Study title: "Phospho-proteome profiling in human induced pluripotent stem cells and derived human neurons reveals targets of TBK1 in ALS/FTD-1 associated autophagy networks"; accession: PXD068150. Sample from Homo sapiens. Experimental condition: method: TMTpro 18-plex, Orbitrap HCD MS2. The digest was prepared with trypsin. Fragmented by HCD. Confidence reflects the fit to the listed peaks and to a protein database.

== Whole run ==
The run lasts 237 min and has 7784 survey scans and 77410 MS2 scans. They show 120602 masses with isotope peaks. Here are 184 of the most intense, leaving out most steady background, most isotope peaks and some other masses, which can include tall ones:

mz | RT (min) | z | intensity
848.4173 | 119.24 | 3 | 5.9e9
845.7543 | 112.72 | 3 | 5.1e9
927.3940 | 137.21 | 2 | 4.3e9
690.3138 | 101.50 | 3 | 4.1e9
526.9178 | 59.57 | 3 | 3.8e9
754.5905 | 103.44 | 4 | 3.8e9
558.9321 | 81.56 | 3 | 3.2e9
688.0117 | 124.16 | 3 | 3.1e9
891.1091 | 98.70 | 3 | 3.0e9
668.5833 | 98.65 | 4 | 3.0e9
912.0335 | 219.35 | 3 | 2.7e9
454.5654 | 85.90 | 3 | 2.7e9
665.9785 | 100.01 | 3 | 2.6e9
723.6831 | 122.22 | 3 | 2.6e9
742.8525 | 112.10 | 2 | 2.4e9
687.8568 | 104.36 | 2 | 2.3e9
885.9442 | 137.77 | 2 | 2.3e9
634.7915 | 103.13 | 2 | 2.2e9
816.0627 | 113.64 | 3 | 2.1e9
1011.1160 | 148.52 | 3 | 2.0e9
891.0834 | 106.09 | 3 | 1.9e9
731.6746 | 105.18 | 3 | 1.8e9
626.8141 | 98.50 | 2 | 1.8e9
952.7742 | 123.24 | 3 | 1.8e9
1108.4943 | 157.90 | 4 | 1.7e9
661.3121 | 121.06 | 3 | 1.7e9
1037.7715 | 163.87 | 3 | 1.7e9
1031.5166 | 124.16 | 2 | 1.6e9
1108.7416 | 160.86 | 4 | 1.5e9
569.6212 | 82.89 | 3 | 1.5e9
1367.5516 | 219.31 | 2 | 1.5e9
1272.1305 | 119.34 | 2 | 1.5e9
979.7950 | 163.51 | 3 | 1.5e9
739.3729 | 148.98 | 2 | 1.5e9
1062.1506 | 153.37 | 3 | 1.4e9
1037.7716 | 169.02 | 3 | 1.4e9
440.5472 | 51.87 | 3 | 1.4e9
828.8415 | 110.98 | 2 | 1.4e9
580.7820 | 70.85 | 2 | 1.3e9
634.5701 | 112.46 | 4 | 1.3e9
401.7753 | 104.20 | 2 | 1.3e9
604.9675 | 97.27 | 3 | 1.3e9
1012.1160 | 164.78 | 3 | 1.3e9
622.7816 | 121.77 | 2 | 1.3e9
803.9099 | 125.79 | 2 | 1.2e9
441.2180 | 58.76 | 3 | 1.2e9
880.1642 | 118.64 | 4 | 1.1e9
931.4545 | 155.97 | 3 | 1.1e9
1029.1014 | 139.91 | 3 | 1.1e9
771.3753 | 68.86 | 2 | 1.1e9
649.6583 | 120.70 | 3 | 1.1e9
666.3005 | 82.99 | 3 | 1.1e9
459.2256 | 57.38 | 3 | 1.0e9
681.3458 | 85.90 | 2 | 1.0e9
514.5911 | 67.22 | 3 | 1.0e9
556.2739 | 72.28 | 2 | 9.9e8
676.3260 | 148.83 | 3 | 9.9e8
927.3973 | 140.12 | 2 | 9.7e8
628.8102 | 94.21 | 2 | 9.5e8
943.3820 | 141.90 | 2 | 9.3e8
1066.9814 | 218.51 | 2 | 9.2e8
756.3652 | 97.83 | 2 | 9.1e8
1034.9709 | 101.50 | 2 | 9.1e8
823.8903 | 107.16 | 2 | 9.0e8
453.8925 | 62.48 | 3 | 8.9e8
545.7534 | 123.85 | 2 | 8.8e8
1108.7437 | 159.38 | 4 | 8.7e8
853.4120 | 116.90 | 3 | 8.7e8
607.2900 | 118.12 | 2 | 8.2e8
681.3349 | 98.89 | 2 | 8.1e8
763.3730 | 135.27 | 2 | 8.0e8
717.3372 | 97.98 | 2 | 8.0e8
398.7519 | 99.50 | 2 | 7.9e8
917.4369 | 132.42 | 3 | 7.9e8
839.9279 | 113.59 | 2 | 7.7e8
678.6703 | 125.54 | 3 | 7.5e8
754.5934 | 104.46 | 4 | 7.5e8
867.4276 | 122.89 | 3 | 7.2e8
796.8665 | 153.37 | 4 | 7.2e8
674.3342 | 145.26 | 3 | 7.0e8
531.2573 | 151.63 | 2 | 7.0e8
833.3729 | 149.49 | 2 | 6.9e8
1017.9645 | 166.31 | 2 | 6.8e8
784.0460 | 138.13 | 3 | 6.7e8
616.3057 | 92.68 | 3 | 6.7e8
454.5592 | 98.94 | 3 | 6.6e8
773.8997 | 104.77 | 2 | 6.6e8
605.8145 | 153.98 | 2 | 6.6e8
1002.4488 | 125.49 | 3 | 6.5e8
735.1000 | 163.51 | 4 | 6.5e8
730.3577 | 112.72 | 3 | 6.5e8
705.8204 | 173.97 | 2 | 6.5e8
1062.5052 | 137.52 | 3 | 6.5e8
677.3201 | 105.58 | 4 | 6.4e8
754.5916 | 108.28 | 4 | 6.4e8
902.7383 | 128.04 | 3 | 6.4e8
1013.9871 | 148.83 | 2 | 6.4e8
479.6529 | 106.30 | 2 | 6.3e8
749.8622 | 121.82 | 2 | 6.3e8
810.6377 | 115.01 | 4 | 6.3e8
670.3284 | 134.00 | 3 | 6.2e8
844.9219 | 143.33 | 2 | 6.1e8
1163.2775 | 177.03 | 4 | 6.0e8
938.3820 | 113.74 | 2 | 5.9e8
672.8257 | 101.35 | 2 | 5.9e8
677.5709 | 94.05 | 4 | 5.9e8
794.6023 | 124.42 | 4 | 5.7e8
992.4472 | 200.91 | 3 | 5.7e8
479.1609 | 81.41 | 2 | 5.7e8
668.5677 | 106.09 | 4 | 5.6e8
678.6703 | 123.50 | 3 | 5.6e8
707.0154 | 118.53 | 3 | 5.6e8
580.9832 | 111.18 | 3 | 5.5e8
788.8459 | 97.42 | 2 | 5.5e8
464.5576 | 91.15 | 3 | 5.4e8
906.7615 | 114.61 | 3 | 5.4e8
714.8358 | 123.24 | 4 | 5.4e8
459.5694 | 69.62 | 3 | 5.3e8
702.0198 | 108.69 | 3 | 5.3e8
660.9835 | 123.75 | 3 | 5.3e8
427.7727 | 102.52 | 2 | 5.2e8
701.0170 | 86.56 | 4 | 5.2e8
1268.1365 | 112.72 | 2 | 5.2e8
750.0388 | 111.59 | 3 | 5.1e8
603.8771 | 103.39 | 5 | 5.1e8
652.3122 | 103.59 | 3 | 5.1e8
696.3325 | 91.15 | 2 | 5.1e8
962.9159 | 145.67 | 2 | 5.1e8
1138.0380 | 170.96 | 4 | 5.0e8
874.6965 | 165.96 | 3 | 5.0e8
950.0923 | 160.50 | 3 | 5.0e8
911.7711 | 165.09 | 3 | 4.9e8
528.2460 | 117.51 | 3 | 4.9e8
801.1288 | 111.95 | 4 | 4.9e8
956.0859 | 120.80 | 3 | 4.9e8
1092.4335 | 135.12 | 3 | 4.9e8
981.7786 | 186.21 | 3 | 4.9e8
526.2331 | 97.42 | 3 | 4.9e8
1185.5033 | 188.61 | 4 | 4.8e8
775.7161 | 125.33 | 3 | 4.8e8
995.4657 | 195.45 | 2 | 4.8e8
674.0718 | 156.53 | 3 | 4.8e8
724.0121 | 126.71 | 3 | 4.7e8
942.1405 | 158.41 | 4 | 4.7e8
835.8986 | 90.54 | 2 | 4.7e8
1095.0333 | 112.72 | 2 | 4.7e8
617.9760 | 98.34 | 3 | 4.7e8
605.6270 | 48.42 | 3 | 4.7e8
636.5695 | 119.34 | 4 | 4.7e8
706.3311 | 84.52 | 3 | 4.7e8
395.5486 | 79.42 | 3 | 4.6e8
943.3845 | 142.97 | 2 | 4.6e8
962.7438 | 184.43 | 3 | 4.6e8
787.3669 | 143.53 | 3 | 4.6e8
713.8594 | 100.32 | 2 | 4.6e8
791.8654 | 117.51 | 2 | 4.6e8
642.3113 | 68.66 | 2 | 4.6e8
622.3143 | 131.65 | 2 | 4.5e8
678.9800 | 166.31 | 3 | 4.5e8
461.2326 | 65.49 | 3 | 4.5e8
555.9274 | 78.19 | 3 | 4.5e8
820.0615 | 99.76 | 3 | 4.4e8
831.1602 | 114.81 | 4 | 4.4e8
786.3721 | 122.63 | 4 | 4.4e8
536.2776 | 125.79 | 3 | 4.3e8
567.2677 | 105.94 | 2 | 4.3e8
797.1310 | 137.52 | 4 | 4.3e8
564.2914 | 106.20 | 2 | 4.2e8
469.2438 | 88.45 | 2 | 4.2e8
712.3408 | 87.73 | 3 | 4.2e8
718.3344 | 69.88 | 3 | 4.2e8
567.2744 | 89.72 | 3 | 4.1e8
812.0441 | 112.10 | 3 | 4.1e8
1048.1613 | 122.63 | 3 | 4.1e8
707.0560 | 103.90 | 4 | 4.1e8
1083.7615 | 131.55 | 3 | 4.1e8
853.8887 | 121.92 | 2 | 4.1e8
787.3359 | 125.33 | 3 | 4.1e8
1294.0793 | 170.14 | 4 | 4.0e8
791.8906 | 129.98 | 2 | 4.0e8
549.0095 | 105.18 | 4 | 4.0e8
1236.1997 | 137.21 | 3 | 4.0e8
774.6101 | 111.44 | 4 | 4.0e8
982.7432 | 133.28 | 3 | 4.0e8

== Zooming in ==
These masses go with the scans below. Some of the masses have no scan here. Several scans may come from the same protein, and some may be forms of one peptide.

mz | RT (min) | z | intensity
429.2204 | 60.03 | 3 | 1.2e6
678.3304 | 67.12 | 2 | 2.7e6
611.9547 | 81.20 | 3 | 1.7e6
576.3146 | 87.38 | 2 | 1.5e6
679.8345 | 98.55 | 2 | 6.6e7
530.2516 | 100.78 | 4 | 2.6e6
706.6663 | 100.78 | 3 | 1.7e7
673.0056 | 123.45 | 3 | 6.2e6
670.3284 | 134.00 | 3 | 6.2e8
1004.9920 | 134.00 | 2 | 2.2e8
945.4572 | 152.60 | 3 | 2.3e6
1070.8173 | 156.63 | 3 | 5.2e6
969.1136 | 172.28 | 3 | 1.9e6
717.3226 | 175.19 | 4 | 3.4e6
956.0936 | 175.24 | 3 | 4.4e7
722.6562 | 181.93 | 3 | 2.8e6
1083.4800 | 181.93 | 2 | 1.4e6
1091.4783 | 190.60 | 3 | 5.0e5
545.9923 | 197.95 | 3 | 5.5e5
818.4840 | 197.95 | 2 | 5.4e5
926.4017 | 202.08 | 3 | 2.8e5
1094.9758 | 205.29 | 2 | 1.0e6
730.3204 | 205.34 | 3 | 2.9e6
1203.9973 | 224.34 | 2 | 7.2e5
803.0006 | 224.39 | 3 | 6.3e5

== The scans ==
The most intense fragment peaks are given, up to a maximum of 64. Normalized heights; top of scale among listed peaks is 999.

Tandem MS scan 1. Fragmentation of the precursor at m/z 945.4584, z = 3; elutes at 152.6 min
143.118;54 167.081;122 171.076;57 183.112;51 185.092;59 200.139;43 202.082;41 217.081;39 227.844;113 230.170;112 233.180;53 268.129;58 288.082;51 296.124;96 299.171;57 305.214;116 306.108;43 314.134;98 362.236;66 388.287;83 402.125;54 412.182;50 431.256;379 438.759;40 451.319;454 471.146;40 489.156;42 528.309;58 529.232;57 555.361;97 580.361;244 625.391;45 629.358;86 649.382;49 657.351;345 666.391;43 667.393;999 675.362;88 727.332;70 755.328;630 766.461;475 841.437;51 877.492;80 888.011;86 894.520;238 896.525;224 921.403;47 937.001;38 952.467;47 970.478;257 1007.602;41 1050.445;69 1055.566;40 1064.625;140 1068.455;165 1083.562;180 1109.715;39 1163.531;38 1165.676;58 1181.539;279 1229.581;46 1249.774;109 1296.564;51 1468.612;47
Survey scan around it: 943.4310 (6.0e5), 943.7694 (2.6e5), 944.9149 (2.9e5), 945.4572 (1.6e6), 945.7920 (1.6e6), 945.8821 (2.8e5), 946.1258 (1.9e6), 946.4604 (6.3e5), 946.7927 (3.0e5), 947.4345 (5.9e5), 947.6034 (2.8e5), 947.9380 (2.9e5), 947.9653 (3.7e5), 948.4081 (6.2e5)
Peak labels:
167.08 → int. PS-H2O
185.09 → int. PS
202.08 → int. NS
217.08 → int. SE
288.08 → int. N[Deamidated]GD
296.12 → int. EPS-H2O
299.17 → int. GLQ
305.21 → tag ion
314.13 → int. EPS
362.24 → b1
402.13 → int. N[Deamidated]GDN
431.26 → b2-H3PO4
438.76 → y5-H2O++
451.32 → y1
528.31 → b3-H3PO4
529.23 → b2
580.36 → y2
649.38 → y3-H2O
657.35 → b4-H3PO4
667.39 → y3
675.36 → y10-NH3++
727.33 → a4
755.33 → b4
766.46 → y4
841.44 → b6-H3PO4
877.49 → y5-NH3
894.52 → y5
921.40 → b6-H2O
970.48 → b7-H3PO4
1007.60 → y6
1050.45 → b7-H2O
1064.63 → y7
1068.46 → b7
1083.56 → b8-H3PO4
1163.53 → b8-H2O
1165.68 → y8
1181.54 → b8
1296.56 → b9
1468.61 → b11
Matches: {"[TMTpro]-GS[Phospho]PEPSEIN[Deamidated]GDNSTGLQVSEK[TMTpro]": 0.90}
Protein: Protein prune homolog 2 (PRUNE2, Q8WUY3)

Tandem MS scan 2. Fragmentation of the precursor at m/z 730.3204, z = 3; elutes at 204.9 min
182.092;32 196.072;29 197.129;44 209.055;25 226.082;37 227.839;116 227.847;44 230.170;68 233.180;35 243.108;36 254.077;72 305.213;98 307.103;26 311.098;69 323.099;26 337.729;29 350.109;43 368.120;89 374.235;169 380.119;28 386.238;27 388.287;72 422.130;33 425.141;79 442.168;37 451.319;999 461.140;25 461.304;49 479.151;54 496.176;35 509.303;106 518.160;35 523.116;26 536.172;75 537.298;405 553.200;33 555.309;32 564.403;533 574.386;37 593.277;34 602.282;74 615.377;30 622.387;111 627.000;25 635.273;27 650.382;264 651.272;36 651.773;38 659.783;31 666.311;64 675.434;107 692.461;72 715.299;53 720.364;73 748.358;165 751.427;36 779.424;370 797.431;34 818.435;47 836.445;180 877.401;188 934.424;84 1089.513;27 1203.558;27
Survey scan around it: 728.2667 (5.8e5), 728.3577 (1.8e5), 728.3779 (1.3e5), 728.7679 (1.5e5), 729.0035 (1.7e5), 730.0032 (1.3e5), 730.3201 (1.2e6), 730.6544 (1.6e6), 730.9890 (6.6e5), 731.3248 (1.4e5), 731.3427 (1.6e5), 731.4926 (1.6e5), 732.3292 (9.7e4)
Peak labels:
243.11 → int. NQ
305.21 → tag ion
451.32 → y1
537.30 → b2-H3PO4
564.40 → y2
635.27 → b2
650.38 → b3-H3PO4
675.43 → y3-NH3
692.46 → y3
720.36 → a3
748.36 → b3
779.42 → b4-H3PO4
836.45 → b5-H3PO4
877.40 → b4
934.42 → b5
Matches: {"[TMTpro]-S[Phospho]YLEGS[Phospho]S[Phospho]DNQLK[TMTpro]": 0.99}
Protein: Probable ATP-dependent RNA helicase DDX20 (DDX20, Q9UHI6)

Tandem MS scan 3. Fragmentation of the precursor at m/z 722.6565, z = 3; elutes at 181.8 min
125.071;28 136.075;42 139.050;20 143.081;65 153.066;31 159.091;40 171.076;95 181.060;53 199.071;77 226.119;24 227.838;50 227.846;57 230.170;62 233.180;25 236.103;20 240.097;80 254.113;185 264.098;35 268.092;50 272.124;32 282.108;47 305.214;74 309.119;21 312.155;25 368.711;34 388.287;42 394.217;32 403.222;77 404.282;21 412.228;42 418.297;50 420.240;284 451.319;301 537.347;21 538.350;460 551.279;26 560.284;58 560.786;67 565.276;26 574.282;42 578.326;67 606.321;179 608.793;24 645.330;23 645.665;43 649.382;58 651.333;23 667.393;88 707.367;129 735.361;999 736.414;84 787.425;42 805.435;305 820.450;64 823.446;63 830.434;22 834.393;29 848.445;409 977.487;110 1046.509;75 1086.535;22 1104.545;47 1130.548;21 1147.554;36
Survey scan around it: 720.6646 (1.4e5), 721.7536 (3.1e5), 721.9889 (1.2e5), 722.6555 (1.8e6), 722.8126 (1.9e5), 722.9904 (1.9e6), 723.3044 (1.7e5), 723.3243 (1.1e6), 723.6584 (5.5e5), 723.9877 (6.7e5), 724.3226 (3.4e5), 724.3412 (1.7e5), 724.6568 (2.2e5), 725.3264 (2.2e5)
Peak labels:
159.09 → imm W
305.21 → tag ion
368.71 → y4-H3PO4++
412.23 → y5-H3PO4++
420.24 → b1
451.32 → y1
538.35 → y2
578.33 → a2
606.32 → b2
649.38 → y3-H2O
667.39 → y3
707.37 → a3
735.36 → b3
736.41 → y4-H3PO4
820.45 → a4
823.45 → y5-H3PO4
830.43 → b4-H2O
834.39 → y4
848.45 → b4
977.49 → b5
1046.51 → b6-H3PO4
1147.55 → b7-H3PO4
Matches: {"[TMTpro]-DWEIES[Phospho]TSS[Phospho]ESK[TMTpro]": 0.90, "[TMTpro]-DWEIEST[Phospho]SS[Phospho]ESK[TMTpro]": 0.05}
Too few site-determining ions to place the modification firmly.
Protein: Ubiquitin carboxyl-terminal hydrolase 54 (USP54, Q70EL1)

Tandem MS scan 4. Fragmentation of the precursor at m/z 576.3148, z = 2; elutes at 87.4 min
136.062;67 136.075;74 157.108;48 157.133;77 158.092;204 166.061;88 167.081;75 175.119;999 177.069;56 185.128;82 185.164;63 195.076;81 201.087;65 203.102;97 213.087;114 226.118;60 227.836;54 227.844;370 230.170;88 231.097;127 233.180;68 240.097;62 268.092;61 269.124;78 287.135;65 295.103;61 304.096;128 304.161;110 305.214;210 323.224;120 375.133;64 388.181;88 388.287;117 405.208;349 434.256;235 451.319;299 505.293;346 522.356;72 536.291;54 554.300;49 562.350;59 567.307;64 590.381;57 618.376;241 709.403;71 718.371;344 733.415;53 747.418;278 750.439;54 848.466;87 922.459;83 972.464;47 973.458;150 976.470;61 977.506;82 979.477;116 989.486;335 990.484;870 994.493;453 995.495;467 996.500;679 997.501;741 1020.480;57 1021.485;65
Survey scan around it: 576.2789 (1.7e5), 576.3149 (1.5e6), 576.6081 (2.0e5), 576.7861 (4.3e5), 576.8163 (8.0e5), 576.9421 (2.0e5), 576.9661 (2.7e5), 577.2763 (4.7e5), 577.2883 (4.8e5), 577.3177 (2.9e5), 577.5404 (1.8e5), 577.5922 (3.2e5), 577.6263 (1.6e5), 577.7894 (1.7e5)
Peak labels:
157.11 → y1-H2O
158.09 → y1-NH3
175.12 → y1
287.14 → y2-NH3
304.16 → y2
305.21 → tag ion
388.18 → y3-NH3
405.21 → y3
434.26 → b1
505.29 → b2
567.31 → precursor-H2O++
590.38 → a3
618.38 → b3
718.37 → y6
747.42 → b4
848.47 → b5
977.51 → b6
Matches: {"[TMTpro]-EALETER": 0.99}
Protein: Tyrosine--tRNA ligase, mitochondrial (YARS2, Q9Y2Z4)

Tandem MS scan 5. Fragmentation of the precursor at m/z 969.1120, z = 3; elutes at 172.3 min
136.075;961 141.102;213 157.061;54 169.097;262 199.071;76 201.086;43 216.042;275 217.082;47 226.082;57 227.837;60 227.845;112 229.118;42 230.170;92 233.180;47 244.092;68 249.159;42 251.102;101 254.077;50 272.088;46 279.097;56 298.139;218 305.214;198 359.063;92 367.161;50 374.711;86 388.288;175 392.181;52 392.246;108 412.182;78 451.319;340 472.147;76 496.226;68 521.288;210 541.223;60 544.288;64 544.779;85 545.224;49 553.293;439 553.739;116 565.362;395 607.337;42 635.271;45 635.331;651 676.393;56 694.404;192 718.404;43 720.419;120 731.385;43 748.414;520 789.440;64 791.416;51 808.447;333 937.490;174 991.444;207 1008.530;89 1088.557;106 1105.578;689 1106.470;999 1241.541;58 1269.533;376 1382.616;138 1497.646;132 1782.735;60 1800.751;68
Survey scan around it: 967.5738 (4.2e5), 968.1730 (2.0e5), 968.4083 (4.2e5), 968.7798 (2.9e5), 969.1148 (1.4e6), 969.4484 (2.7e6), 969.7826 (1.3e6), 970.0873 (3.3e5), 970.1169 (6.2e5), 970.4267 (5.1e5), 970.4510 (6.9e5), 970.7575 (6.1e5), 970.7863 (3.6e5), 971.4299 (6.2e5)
Peak labels:
136.08 → imm Y
141.10 → int. PA-CO
169.10 → int. PA
199.07 → int. SE-H2O
201.09 → int. AE
216.04 → imm Y(ph)
217.08 → int. SE
226.08 → int. EN-H2O
229.12 → int. LD
244.09 → int. EN
251.10 → int. DY-CO
279.10 → int. DY
298.14 → int. EPA
305.21 → tag ion
359.06 → int. Y[Phospho]D
392.18 → int. DYL
392.25 → b1
412.18 → int. PAEN
451.32 → y1
472.15 → int. IY[Phospho]D
521.29 → b2
541.22 → int. PAENE
544.29 → y7-H2O++
544.78 → y7-NH3++
553.29 → y7++
565.36 → y2
607.34 → a3
635.33 → b3
676.39 → y3-H2O
694.40 → y3
720.42 → a4
731.39 → b4-NH3
748.41 → b4
791.42 → y4-NH3
808.45 → y4
937.49 → y5
991.44 → b5
1008.53 → y6
1088.56 → y7-NH3
1105.58 → y7
1106.47 → b6
1241.54 → a7
1269.53 → b7
1382.62 → b8
1497.65 → b9
1782.74 → b12-H2O
1800.75 → b12
Matches: {"[TMTpro]-SENIY[Phospho]DYLDSSEPAENENK[TMTpro]": 0.99}
Protein: Protein prune homolog 2 (PRUNE2, Q8WUY3)

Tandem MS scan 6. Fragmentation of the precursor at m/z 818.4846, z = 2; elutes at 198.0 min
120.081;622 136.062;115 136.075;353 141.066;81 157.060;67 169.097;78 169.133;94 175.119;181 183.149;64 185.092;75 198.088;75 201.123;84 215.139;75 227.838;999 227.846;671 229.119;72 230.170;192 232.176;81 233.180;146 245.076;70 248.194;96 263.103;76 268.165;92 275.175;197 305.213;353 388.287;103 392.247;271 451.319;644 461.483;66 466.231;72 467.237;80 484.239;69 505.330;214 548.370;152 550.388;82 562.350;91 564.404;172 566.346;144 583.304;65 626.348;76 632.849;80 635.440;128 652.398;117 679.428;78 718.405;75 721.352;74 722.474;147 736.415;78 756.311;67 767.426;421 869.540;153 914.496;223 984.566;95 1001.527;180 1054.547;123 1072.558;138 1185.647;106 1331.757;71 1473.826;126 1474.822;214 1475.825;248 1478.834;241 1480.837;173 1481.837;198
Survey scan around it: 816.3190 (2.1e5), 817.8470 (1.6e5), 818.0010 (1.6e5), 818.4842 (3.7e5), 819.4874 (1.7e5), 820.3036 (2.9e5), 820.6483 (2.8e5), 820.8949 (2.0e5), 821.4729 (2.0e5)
Peak labels:
120.08 → imm F
305.21 → tag ion
392.25 → b1
451.32 → y1
505.33 → b2
564.40 → y2
635.44 → y3
652.40 → b3
722.47 → y4
767.43 → b4
869.54 → y5
914.50 → b5
984.57 → y6
1001.53 → b6
1054.55 → b7-H2O
1072.56 → b7
1185.65 → b8
Matches: {"[TMTpro]-SIFDFSALK[TMTpro]": 0.99}
Protein: Phosphoglucomutase-1 (PGM1, P36871)

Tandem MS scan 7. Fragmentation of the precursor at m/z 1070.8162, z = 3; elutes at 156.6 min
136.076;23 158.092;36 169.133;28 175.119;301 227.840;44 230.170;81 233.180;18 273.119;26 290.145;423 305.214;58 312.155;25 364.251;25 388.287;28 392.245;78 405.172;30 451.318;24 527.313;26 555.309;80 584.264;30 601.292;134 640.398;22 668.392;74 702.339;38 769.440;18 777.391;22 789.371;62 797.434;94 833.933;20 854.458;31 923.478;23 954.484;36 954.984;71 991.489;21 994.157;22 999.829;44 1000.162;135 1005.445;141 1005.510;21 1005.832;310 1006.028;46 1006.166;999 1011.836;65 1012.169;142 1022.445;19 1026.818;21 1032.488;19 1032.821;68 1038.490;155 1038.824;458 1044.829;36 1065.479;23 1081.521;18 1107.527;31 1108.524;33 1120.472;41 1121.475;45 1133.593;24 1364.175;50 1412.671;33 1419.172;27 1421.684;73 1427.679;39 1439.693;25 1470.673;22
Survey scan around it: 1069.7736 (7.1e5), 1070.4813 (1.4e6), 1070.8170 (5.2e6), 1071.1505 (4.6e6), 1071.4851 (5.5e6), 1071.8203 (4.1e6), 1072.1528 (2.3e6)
Peak labels:
136.08 → imm Y
158.09 → y1-NH3
175.12 → y1
273.12 → y2-NH3
290.15 → y2
305.21 → tag ion
312.16 → int. PVD
364.25 → a1
392.25 → b1
405.17 → y3
527.31 → a2
555.31 → b2
584.26 → y5-NH3
601.29 → y5
640.40 → a3
668.39 → b3
702.34 → y6
769.44 → a4
789.37 → y7
797.43 → b4
854.46 → b5
923.48 → b6-H3PO4
954.48 → y14++
954.98 → y14++ isotope
1005.45 → y9
1120.47 → y10
1121.48 → y10 isotope
Matches: {"[TMTpro]-SYLEGS[Phospho]S[Phospho]DNQLK[TMTpro]DSESTPVDDR": 0.99}
Protein: Probable ATP-dependent RNA helicase DDX20 (DDX20, Q9UHI6)

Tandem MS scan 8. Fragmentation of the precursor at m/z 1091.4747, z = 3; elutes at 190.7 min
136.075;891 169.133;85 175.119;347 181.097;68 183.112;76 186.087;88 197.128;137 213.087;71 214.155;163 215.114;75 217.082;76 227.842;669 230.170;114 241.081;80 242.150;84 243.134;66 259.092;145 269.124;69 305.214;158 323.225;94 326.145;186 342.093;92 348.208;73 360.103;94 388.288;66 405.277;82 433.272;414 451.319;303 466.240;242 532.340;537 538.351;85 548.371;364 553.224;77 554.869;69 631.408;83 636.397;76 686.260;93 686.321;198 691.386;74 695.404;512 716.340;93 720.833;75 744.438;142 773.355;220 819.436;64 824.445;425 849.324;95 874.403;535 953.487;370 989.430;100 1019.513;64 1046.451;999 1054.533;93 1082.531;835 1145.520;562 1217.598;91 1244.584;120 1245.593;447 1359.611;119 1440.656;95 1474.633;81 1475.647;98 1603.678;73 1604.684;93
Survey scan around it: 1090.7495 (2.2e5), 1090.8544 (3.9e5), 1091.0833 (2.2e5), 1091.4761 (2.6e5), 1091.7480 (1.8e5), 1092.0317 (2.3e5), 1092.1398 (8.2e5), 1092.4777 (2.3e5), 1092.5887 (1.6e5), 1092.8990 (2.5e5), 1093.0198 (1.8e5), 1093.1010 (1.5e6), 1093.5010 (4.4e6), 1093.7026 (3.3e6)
Peak labels:
136.08 → imm Y
175.12 → y1
217.08 → int. DT
241.08 → int. EE-H2O
243.13 → int. LE
259.09 → int. EE
305.21 → tag ion
342.09 → int. EDD-H2O
360.10 → int. EDD
405.28 → a1
433.27 → b1
466.24 → y3
532.34 → b2
686.32 → y5
695.40 → b3
773.36 → y6
824.45 → b4
874.40 → y7
953.49 → b5
989.43 → y8
1046.45 → y9
1054.53 → a6
1082.53 → b6
1145.52 → y10
1217.60 → a7
1244.58 → y11
1245.59 → b7
1359.61 → y12
1474.63 → y13
1475.65 → y13 isotope
1603.68 → y14
1604.68 → y14 isotope
Matches: {"[TMTpro]-QVYEEEYGS[Phospho]SLEDDVVGDTSGYYQR": 0.60, "[TMTpro]-QVYEEEYGSS[Phospho]LEDDVVGDTSGYYQR": 0.40}
Too few site-determining ions to place the modification firmly.
Protein: Annexin A5 (ANXA5, P08758)

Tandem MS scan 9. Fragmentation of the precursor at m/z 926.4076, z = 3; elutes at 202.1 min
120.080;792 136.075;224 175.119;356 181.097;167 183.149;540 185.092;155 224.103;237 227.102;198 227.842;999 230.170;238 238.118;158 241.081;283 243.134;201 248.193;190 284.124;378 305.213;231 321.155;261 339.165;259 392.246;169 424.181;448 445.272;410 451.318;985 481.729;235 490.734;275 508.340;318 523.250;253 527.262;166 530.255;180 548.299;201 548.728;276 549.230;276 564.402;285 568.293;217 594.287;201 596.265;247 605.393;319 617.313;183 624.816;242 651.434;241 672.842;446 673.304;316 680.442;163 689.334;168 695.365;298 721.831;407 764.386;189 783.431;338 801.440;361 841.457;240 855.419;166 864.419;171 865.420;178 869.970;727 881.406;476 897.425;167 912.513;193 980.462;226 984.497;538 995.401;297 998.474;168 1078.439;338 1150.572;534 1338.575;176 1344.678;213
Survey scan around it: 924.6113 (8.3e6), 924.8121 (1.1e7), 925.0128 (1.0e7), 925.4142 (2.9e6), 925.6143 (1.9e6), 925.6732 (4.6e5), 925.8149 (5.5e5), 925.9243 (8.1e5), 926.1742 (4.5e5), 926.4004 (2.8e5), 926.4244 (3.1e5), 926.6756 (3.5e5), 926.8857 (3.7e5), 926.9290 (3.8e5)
Peak labels:
175.12 → y1
305.21 → tag ion
445.27 → b2-H3PO4
527.26 → y12-H3PO4++
617.31 → y6
672.84 → y15-H3PO4++
673.30 → y14++
721.83 → y15++
801.44 → b6-H3PO4
881.41 → b6-H2O
984.50 → y11
1150.57 → y13-H3PO4
1344.68 → y15-H3PO4
Matches: {"[TMTpro]-AS[Phospho]PTGTPGTT[Phospho]PPPS[Phospho]PGGGVGGAAWR": 0.55, "[TMTpro]-AS[Phospho]PTGT[Phospho]PGTTPPPS[Phospho]PGGGVGGAAWR": 0.15, "[TMTpro]-AS[Phospho]PTGTPGT[Phospho]TPPPS[Phospho]PGGGVGGAAWR": 0.15}
Too few site-determining ions to place the modification firmly.
Protein: Serine/threonine-protein kinase BRSK1 (BRSK1, Q8TDC3)

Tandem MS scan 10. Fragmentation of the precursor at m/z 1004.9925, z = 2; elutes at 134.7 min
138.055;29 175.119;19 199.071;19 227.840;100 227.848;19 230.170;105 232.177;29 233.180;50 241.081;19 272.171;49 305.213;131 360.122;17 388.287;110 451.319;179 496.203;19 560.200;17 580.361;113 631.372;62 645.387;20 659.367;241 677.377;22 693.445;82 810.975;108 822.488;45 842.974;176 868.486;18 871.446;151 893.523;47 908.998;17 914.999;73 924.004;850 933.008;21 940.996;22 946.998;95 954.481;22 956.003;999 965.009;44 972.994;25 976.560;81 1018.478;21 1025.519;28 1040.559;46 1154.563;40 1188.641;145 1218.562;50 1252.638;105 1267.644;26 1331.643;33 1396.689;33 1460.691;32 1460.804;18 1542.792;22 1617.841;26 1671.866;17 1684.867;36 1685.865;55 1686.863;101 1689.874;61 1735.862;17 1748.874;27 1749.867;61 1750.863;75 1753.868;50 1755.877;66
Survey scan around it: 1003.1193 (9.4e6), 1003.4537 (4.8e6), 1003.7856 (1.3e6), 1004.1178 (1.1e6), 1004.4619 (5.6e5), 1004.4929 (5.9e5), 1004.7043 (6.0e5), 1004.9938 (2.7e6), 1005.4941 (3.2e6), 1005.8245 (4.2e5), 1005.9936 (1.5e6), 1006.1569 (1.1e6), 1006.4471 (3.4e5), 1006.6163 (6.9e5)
Peak labels:
305.21 → tag ion
360.12 → int. PDM[Oxidation]
451.32 → y1
560.20 → int. PDM[Oxidation]AE
580.36 → y2
645.39 → int. DK[TMTpro]P
659.37 → b3-H3PO4
693.45 → y3
810.98 → y9-CH4SO++
822.49 → y4
842.97 → y9++
871.45 → b5-H3PO4
893.52 → y5
956.00 → precursor-H3PO4++
972.99 → precursor-CH4SO++
976.56 → y6-CH4SO
1018.48 → b6-H3PO4
1040.56 → y6
1188.64 → y8-CH4SO
1218.56 → b8-H3PO4
1252.64 → y8
1331.64 → b9-H3PO4
1460.69 → b10-H3PO4
Matches: {"[Acetyl]-S[Phospho]DK[TMTpro]PDM[Oxidation]AEIEK[TMTpro]": 0.99}
Protein: Thymosin beta-4 (TMSB4X, P62328)

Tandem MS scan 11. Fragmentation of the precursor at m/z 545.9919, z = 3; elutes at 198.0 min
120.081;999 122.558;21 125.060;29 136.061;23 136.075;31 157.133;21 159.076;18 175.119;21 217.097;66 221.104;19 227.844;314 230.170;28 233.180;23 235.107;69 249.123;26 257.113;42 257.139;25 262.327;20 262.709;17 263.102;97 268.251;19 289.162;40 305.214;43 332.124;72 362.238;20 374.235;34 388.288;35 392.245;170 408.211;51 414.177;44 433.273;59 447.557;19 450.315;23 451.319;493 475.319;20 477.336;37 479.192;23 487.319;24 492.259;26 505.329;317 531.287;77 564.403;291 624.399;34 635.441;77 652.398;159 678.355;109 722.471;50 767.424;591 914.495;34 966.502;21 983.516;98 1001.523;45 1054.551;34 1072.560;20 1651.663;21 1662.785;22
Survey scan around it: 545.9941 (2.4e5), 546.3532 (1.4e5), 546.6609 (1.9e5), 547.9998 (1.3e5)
Same neutral mass as scan 6, in a different charge state and at about the same time. Shared peaks include scan 6's b4, b5, b6, b7, y1, y2, y3 and y4.
Peak labels:
120.08 → imm F
159.08 → int. SA
217.10 → int. FS-H2O
235.11 → int. FS
263.10 → int. FD
305.21 → tag ion
392.25 → b1
451.32 → y1
477.34 → a2
487.32 → b2-H2O
505.33 → b2
564.40 → y2
624.40 → a3
635.44 → y3
652.40 → b3
722.47 → y4
767.42 → b4
914.50 → b5
983.52 → b6-H2O
1001.52 → b6
1054.55 → b7-H2O
1072.56 → b7
Matches: {"[TMTpro]-SIFDFSALK[TMTpro]": 0.99}
Protein: Phosphoglucomutase-1 (PGM1, P36871)

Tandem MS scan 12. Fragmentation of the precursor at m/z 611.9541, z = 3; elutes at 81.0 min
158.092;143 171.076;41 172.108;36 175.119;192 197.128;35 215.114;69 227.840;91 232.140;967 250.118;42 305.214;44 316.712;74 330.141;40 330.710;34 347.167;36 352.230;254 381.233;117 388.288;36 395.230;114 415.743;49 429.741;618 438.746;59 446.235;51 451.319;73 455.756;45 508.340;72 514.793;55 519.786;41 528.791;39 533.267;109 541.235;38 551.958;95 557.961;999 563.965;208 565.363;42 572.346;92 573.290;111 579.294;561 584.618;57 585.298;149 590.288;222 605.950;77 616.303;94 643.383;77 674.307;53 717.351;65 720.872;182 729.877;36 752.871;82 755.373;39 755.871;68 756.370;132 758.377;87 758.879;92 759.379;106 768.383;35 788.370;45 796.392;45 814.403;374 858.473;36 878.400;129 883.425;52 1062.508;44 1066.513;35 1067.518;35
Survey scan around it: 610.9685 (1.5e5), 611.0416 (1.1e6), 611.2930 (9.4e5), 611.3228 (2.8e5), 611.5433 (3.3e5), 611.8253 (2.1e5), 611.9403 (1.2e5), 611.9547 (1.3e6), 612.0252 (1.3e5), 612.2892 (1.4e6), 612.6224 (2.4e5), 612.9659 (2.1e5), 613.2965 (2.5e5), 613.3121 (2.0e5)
Peak labels:
158.09 → y1-NH3
175.12 → y1
215.11 → y2-NH3
232.14 → y2
305.21 → tag ion
330.14 → y3-NH3
330.71 → b4++
347.17 → y3
395.23 → b5++
429.74 → b6-H3PO4++
446.24 → y4
528.79 → b8-H3PO4++
533.27 → y5
572.35 → b3-NH3
579.29 → precursor-H3PO4+++
605.95 → precursor-H2O+++
616.30 → y6-CH4SO
643.38 → b4-NH3
717.35 → y7-CH4SO
752.87 → b12-H3PO4++
814.40 → y8-CH4SO
858.47 → b6-H3PO4
878.40 → y8
Matches: {"[TMTpro]-RAGAES[Phospho]PTM[Oxidation]SVDGR": 0.99}
Protein: Zinc finger protein 217 (ZNF217, O75362)

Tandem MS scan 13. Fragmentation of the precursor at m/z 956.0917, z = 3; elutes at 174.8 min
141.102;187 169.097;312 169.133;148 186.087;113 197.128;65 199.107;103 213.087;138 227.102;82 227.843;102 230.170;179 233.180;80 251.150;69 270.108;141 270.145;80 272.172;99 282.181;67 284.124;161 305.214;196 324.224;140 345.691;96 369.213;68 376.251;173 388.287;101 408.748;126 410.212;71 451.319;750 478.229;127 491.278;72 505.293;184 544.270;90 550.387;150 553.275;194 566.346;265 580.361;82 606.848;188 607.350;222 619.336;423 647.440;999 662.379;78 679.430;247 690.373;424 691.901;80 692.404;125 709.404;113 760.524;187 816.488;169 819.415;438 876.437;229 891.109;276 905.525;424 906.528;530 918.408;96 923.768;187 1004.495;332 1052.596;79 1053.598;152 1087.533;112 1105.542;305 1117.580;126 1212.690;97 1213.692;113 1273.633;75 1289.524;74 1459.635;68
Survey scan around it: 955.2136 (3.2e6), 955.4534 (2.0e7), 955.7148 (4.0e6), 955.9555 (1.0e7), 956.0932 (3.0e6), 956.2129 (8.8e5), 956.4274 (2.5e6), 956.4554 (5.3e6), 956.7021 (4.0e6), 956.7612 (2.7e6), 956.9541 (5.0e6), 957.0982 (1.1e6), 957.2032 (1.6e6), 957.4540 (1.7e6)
Peak labels:
305.21 → tag ion
408.75 → y4++
451.32 → y1
491.28 → b2
566.35 → y2
606.85 → y8++
607.35 → y8++ isotope
679.43 → y3
691.90 → y10++
692.40 → y10++ isotope
816.49 → y4
918.41 → b7-H3PO4
1212.69 → y8
1213.69 → y8 isotope
Matches: {"[TMTpro]-GEGGS[Phospho]EDGS[Phospho]EDGLPEGIHLDK[TMTpro]": 0.90}
Protein: Zinc finger protein 217 (ZNF217, O75362)

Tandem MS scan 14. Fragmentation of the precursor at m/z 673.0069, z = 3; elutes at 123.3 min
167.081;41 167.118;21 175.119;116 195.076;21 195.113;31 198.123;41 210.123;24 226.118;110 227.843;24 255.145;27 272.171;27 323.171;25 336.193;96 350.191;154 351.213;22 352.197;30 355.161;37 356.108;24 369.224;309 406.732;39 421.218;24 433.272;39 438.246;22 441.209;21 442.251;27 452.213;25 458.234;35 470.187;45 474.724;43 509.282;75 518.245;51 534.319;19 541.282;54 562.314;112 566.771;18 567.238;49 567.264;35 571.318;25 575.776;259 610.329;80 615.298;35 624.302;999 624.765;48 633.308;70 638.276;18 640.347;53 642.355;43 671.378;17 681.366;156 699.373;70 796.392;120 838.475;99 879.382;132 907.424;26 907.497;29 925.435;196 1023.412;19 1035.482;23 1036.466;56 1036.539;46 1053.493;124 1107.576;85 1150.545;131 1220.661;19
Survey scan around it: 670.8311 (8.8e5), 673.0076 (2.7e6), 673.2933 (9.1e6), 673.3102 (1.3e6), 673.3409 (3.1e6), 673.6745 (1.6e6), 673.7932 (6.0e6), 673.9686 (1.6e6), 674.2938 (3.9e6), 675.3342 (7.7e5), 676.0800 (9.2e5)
Peak labels:
175.12 → y1
350.19 → b3++
406.73 → b4++
433.27 → b1
441.21 → y4-NH3
442.25 → b5++
458.23 → y4
534.32 → a2
541.28 → b7-H3PO4++
562.31 → b2
571.32 → y5
640.35 → precursor-H3PO4+++
642.36 → y6
671.38 → a3
681.37 → b3-H2O
699.37 → b3
838.48 → y8
907.50 → y9-H3PO4
1036.54 → y10-H3PO4
1107.58 → y11-H3PO4
1220.66 → y12-H3PO4
Matches: {"[TMTpro]-QEHLAES[Phospho]PVALGPER": 0.98}
Protein: DENN domain-containing protein 5B (DENND5B, Q6ZUT9)

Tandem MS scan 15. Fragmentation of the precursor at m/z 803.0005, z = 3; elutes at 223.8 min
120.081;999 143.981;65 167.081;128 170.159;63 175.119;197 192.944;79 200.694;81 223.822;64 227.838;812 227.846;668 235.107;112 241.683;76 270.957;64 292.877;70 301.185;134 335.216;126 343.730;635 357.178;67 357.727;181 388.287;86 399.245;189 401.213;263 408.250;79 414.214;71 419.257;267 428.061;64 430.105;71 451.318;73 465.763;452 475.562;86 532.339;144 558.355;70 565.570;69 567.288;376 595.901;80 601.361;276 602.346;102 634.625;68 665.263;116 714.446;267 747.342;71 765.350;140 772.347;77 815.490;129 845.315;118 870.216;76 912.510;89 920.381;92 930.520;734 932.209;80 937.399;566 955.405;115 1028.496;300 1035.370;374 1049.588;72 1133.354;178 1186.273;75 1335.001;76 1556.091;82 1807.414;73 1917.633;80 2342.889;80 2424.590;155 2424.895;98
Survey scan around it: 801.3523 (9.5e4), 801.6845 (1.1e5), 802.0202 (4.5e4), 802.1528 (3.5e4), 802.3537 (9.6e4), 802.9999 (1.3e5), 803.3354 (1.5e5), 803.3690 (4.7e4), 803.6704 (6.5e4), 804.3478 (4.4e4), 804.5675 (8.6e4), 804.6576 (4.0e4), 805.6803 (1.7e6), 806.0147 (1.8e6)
Peak labels:
120.08 → imm F
175.12 → y1
401.21 → y3
419.26 → b1
532.34 → b2
567.29 → y5-H3PO4
601.36 → b3-H3PO4
665.26 → y5
714.45 → b4-H3PO4
815.49 → b5-H3PO4
930.52 → b6-H3PO4
1028.50 → b6
1035.37 → y9-H3PO4
1133.35 → y9
Matches: {"[TMTpro]-NLS[Phospho]LTDFVGDES[Phospho]PS[Phospho]PER": 0.98}
Protein: Protein prune homolog 2 (PRUNE2, Q8WUY3)

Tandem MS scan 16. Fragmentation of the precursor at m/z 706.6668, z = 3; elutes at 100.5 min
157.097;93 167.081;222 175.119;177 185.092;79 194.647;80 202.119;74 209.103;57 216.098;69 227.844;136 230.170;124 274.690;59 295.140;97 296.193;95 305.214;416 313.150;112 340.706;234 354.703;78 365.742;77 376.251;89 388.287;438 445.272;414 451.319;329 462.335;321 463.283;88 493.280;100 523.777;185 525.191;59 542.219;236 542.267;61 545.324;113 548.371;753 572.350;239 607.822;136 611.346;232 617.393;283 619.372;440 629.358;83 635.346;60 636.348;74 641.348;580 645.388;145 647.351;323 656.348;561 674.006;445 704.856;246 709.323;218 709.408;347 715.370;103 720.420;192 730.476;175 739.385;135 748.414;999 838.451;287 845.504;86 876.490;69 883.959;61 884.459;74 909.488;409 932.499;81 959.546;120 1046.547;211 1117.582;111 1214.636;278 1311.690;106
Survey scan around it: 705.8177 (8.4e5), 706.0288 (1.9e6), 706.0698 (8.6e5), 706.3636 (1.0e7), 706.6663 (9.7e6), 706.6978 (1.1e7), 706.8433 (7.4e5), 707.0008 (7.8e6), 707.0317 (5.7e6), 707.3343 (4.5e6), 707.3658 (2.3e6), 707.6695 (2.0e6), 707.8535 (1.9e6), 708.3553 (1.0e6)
Peak labels:
175.12 → y1
305.21 → tag ion
376.25 → b1
445.27 → b2-H3PO4
523.78 → y10++
572.35 → y6
607.82 → y12++
656.35 → y13++
674.01 → precursor-H3PO4+++
709.32 → b4-H3PO4
709.41 → y7
739.39 → y15-H3PO4++
838.45 → y8
909.49 → y9
1046.55 → y10
1117.58 → y11
1214.64 → y12
1311.69 → y13
Matches: {"[TMTpro]-AS[Phospho]PS[Phospho]PPAHAEHGGVLAR": 0.99}
Protein: Serine/threonine-protein kinase ULK1 (ULK1, O75385)

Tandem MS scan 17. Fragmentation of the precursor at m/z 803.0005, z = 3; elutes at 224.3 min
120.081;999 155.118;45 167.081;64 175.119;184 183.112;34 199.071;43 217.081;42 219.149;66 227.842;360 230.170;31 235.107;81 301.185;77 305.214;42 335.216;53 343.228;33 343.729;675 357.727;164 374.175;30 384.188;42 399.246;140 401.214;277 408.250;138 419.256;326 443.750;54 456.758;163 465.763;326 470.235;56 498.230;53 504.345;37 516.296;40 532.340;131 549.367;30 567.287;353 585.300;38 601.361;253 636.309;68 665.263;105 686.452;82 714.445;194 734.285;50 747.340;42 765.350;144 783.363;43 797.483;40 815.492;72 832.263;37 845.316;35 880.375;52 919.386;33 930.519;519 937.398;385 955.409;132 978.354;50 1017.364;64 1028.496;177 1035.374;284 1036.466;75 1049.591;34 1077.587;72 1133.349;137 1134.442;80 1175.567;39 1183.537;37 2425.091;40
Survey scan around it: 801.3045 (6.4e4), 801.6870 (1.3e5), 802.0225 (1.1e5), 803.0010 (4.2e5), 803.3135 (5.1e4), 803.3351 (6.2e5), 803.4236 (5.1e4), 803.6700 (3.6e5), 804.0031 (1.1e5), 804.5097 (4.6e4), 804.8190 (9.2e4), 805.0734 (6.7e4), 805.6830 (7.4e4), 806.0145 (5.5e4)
The same precursor as scan 15. Shared peaks include that scan's b1, b2, b6, y1, y3, y5 and y9.
Peak labels:
120.08 → imm F
175.12 → y1
199.07 → int. TD-H2O
217.08 → int. TD
305.21 → tag ion
384.19 → y3-NH3
401.21 → y3
419.26 → b1
470.24 → y4-H3PO4
504.35 → a2
532.34 → b2
567.29 → y5-H3PO4
601.36 → b3-H3PO4
665.26 → y5
714.45 → b4-H3PO4
734.29 → y6-H3PO4
815.49 → b5-H3PO4
832.26 → y6
930.52 → b6-H3PO4
978.35 → y8-H3PO4
1028.50 → b6
1035.37 → y9-H3PO4
1077.59 → b7-H3PO4
1133.35 → y9
1134.44 → y10-H3PO4
1175.57 → b7
Matches: {"[TMTpro]-NLS[Phospho]LTDFVGDES[Phospho]PS[Phospho]PER": 0.99}
Protein: Protein prune homolog 2 (PRUNE2, Q8WUY3)

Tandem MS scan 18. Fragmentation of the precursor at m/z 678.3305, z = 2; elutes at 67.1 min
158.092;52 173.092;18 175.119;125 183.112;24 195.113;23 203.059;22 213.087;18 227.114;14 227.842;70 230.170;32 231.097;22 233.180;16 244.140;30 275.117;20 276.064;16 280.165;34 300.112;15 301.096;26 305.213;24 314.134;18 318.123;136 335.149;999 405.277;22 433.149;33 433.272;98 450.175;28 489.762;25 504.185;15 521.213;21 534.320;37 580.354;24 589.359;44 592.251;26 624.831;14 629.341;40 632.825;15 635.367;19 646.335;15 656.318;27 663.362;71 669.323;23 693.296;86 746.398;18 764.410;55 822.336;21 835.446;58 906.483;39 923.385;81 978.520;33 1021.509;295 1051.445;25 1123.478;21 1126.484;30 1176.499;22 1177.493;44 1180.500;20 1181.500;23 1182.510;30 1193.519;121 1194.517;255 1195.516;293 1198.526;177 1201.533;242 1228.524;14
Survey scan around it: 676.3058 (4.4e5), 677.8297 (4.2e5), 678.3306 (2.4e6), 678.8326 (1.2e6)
Peak labels:
158.09 → y1-NH3
173.09 → int. TA
175.12 → y1
213.09 → int. TE-H2O
231.10 → int. TE
276.06 → int. DC[Carbamidomethyl]
305.21 → tag ion
318.12 → y2-NH3
335.15 → y2
405.28 → a1
433.15 → y3-NH3
433.27 → b1
450.18 → y3
504.19 → y4-NH3
521.21 → y4
534.32 → b2
592.25 → y5
635.37 → a3
646.34 → b3-NH3
663.36 → b3
669.32 → precursor-H2O++
693.30 → y6
746.40 → b4-H2O
764.41 → b4
822.34 → y7
835.45 → b5
906.48 → b6
923.39 → y8
1021.51 → b7
Matches: {"[TMTpro]-QTETAADC[Carbamidomethyl]R": 0.99}
Protein: Zinc finger protein 217 (ZNF217, O75362)

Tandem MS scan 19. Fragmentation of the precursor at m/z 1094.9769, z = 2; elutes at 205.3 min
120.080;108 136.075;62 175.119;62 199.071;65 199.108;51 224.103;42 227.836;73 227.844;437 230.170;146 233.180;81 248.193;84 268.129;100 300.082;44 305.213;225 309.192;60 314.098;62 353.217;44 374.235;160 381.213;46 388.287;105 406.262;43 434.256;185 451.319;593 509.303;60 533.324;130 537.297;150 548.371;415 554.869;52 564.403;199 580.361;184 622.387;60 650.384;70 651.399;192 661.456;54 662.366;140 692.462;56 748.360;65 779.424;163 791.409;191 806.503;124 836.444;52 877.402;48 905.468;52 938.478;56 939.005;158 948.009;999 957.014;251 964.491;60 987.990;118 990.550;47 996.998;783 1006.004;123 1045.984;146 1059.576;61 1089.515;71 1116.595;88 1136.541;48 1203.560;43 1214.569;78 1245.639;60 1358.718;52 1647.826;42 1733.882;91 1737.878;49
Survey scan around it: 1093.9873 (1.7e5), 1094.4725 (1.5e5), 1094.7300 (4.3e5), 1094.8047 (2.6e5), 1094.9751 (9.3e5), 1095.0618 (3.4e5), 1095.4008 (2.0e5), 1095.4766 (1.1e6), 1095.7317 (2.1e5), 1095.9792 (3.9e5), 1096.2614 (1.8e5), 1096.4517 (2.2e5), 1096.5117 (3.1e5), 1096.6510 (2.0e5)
The same neutral mass as scan 2, in a different charge state and at about the same time. Shared peaks include scan 2's b3, b4, y1, y2 and y3.
Peak labels:
136.08 → imm Y
305.21 → tag ion
451.32 → y1
537.30 → b2-H3PO4
564.40 → y2
650.38 → b3-H3PO4
692.46 → y3
748.36 → b3
779.42 → b4-H3PO4
806.50 → y4
836.44 → b5-H3PO4
877.40 → b4
990.55 → y6-H3PO4
1045.98 → precursor-H3PO4++
1214.57 → y8-H3PO4
Matches: {"[TMTpro]-S[Phospho]YLEGS[Phospho]S[Phospho]DNQLK[TMTpro]": 0.99}
Protein: Probable ATP-dependent RNA helicase DDX20 (DDX20, Q9UHI6)

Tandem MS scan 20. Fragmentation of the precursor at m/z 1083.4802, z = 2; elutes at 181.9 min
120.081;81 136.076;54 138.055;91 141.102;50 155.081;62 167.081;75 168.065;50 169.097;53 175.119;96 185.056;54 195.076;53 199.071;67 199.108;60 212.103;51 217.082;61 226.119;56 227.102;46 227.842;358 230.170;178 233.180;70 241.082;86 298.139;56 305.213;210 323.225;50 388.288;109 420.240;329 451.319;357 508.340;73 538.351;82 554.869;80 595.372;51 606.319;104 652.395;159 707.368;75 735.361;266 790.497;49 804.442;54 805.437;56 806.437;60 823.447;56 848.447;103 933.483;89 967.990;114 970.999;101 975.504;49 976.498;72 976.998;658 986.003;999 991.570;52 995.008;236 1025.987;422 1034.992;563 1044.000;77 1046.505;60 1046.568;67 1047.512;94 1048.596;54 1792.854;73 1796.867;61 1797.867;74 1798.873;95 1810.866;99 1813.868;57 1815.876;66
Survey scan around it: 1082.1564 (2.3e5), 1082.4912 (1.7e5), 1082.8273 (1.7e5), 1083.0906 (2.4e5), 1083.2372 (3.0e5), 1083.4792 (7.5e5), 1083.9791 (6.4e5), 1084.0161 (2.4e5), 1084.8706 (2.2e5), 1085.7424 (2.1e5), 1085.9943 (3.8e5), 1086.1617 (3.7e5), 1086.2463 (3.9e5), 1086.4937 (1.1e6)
Peak labels:
305.21 → tag ion
420.24 → b1
451.32 → y1
538.35 → y2
606.32 → b2
707.37 → a3
735.36 → b3
823.45 → y5-H3PO4
848.45 → b4
1046.51 → b6-H3PO4
Matches: {"[TMTpro]-DWEIES[Phospho]TS[Phospho]SESK[TMTpro]": 0.40, "[TMTpro]-DWEIES[Phospho]TSS[Phospho]ESK[TMTpro]": 0.35, "[TMTpro]-DWEIEST[Phospho]S[Phospho]SESK[TMTpro]": 0.05, "[TMTpro]-DWEIEST[Phospho]SS[Phospho]ESK[TMTpro]": 0.05}
Too few site-determining ions to place the modification firmly.
Protein: Ubiquitin carboxyl-terminal hydrolase 54 (USP54, Q70EL1)

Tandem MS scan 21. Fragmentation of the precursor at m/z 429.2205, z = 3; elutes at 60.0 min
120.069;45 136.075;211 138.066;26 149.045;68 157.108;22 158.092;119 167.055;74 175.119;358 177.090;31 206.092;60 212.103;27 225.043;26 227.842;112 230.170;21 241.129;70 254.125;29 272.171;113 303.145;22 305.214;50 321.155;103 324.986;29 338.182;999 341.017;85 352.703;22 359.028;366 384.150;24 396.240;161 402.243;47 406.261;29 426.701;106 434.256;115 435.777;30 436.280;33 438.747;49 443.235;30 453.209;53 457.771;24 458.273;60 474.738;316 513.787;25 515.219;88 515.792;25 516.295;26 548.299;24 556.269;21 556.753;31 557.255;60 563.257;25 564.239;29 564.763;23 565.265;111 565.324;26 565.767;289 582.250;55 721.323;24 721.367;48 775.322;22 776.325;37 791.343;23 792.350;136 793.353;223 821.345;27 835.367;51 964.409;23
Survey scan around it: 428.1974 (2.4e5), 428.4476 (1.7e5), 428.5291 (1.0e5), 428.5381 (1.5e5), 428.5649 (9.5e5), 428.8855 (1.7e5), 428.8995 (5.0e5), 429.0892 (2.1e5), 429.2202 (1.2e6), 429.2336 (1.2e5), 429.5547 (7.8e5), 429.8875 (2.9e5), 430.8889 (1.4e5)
Peak labels:
136.08 → imm Y
157.11 → y1-H2O
158.09 → y1-NH3
175.12 → y1
305.21 → tag ion
321.16 → y2-NH3
338.18 → y2
352.70 → b3++
406.26 → a1
426.70 → y6++
434.26 → b1
453.21 → y3
474.74 → b5++
515.22 → int. NRED
548.30 → b2
556.27 → b6++
564.24 → y4-H2O
582.25 → y4
721.32 → y5-NH3
835.37 → y6-NH3
Matches: {"[TMTpro]-ENREDYR": 0.99}
Protein: Stress-induced-phosphoprotein 1 (STIP1, P31948)

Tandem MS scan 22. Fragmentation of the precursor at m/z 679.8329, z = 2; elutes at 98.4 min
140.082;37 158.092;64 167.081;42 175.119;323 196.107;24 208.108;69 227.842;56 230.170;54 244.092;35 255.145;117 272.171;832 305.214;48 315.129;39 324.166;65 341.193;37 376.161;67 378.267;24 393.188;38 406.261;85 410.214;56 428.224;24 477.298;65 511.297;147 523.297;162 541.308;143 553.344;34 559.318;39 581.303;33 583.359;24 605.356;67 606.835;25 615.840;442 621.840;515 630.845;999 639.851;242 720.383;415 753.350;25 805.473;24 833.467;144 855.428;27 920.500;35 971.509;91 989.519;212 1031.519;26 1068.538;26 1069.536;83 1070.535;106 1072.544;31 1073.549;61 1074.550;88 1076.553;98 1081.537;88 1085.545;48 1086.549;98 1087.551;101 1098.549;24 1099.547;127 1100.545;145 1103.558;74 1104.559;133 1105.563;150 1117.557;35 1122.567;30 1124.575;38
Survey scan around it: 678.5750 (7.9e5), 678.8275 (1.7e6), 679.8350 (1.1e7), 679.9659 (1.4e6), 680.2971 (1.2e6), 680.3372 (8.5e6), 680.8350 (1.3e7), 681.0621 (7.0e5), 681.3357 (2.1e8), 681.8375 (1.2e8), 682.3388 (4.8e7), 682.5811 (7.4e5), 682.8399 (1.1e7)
Peak labels:
158.09 → y1-NH3
175.12 → y1
244.09 → int. QD
255.15 → y2-NH3
272.17 → y2
305.21 → tag ion
315.13 → int. AQD
341.19 → y3-H3PO4
378.27 → a1
406.26 → b1
428.22 → y4-H3PO4
477.30 → b2
541.31 → y5-H3PO4
605.36 → b3
630.85 → precursor-H3PO4++
720.38 → b4
805.47 → a5
833.47 → b5
855.43 → y8-H3PO4
920.50 → b6
989.52 → b7-H3PO4
Matches: {"[TMTpro]-TAQDLSS[Phospho]PR": 0.99}
Protein: Probable ATP-dependent RNA helicase DDX20 (DDX20, Q9UHI6)

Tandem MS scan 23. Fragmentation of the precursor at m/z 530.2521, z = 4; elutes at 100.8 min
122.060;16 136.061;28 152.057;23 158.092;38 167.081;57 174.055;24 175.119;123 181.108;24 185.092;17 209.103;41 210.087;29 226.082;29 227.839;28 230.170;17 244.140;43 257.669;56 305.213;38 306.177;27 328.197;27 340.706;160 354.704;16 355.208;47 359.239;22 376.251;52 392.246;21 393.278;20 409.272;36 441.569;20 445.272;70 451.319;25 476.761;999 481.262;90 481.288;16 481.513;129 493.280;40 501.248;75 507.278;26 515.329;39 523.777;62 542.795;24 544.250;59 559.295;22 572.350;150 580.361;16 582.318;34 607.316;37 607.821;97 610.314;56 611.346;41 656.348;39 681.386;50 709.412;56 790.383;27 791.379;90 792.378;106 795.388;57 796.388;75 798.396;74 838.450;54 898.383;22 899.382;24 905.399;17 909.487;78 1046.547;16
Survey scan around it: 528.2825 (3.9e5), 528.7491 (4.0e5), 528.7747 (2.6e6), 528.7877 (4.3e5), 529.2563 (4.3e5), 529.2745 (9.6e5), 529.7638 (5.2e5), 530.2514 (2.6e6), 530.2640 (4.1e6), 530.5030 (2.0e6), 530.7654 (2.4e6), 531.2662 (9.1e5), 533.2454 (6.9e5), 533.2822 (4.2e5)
The same neutral mass as scan 16, at another charge and at about the same time. Shared peaks include scan 16's y6, y7, y8, y9, y10, y10++, y12++ and y13++.
Peak labels:
158.09 → y1-NH3
175.12 → y1
305.21 → tag ion
355.21 → y7++
359.24 → y3
376.25 → b1
445.27 → b2-H3PO4
515.33 → y5
523.78 → y10++
559.30 → y11++
572.35 → y6
607.82 → y12++
656.35 → y13++
709.41 → y7
838.45 → y8
909.49 → y9
1046.55 → y10
Matches: {"[TMTpro]-AS[Phospho]PS[Phospho]PPAHAEHGGVLAR": 0.99}
Protein: Serine/threonine-protein kinase ULK1 (ULK1, O75385)

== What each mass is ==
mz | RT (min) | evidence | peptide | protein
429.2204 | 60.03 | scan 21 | [TMTpro]-ENREDYR | STIP1
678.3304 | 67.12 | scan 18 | [TMTpro]-QTETAADC[Carbamidomethyl]R | ZNF217
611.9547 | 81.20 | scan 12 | [TMTpro]-RAGAES[Phospho]PTM[Oxidation]SVDGR | ZNF217
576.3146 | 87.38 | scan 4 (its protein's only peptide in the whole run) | [TMTpro]-EALETER | YARS2 (rests on one peptide)
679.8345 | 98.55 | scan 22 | [TMTpro]-TAQDLSS[Phospho]PR | DDX20
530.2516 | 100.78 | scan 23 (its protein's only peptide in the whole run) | [TMTpro]-AS[Phospho]PS[Phospho]PPAHAEHGGVLAR | ULK1 (rests on one peptide)
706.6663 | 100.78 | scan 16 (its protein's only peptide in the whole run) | [TMTpro]-AS[Phospho]PS[Phospho]PPAHAEHGGVLAR | ULK1 (rests on one peptide)
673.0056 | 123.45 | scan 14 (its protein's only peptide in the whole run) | [TMTpro]-QEHLAES[Phospho]PVALGPER | DENND5B (rests on one peptide)
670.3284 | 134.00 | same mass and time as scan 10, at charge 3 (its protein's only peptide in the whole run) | [Acetyl]-S[Phospho]DK[TMTpro]PDM[Oxidation]AEIEK[TMTpro] | TMSB4X (rests on one peptide)
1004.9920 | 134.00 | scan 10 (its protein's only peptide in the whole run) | [Acetyl]-S[Phospho]DK[TMTpro]PDM[Oxidation]AEIEK[TMTpro] | TMSB4X (rests on one peptide)
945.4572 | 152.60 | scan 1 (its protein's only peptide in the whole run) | [TMTpro]-GS[Phospho]PEPSEIN[Deamidated]GDNSTGLQVSEK[TMTpro] | PRUNE2 (rests on one peptide)
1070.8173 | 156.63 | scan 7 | [TMTpro]-SYLEGS[Phospho]S[Phospho]DNQLK[TMTpro]DSESTPVDDR | DDX20
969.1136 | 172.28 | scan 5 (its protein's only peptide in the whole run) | [TMTpro]-SENIY[Phospho]DYLDSSEPAENENK[TMTpro] | PRUNE2 (rests on one peptide)
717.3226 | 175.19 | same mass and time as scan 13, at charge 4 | [TMTpro]-GEGGS[Phospho]EDGS[Phospho]EDGLPEGIHLDK[TMTpro] | ZNF217
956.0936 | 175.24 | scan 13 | [TMTpro]-GEGGS[Phospho]EDGS[Phospho]EDGLPEGIHLDK[TMTpro] | ZNF217
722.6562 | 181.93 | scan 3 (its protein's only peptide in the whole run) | [TMTpro]-DWEIES[Phospho]TSS[Phospho]ESK[TMTpro] (site uncertain) | USP54 (rests on one peptide)
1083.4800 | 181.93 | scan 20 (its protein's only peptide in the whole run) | [TMTpro]-DWEIES[Phospho]TS[Phospho]SESK[TMTpro] (site uncertain) | USP54 (rests on one peptide)
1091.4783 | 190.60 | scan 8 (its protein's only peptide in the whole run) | [TMTpro]-QVYEEEYGS[Phospho]SLEDDVVGDTSGYYQR (site uncertain) | ANXA5 (rests on one peptide)
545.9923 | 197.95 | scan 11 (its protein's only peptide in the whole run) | [TMTpro]-SIFDFSALK[TMTpro] | PGM1 (rests on one peptide)
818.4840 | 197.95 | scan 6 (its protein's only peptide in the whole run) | [TMTpro]-SIFDFSALK[TMTpro] | PGM1 (rests on one peptide)
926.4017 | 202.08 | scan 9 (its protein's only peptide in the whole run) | [TMTpro]-AS[Phospho]PTGTPGTT[Phospho]PPPS[Phospho]PGGGVGGAAWR (site uncertain) | BRSK1 (rests on one peptide)
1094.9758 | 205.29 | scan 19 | [TMTpro]-S[Phospho]YLEGS[Phospho]S[Phospho]DNQLK[TMTpro] | DDX20
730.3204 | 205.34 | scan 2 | [TMTpro]-S[Phospho]YLEGS[Phospho]S[Phospho]DNQLK[TMTpro] | DDX20
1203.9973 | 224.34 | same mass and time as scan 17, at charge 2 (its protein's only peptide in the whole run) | [TMTpro]-NLS[Phospho]LTDFVGDES[Phospho]PS[Phospho]PER | PRUNE2 (rests on one peptide)
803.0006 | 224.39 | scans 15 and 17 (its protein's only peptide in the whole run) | [TMTpro]-NLS[Phospho]LTDFVGDES[Phospho]PS[Phospho]PER | PRUNE2 (rests on one peptide)

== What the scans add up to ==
- Scans 1, 5, 15 and 17: 3 peptides of Protein prune homolog 2 (PRUNE2, Q8WUY3). These scans cover residues 584-600, 1734-1752 and 2188-2208 of its 3088 residues.
- Scans 2, 7, 19 and 22: 3 peptides of Probable ATP-dependent RNA helicase DDX20 (DDX20, Q9UHI6). These scans cover residues 42-50 and 672-693 of its 824 residues.
- Scans 12, 13 and 18: 3 peptides of Zinc finger protein 217 (ZNF217, O75362). These scans cover residues 402-415, 437-457 and 667-675 of its 1048 residues.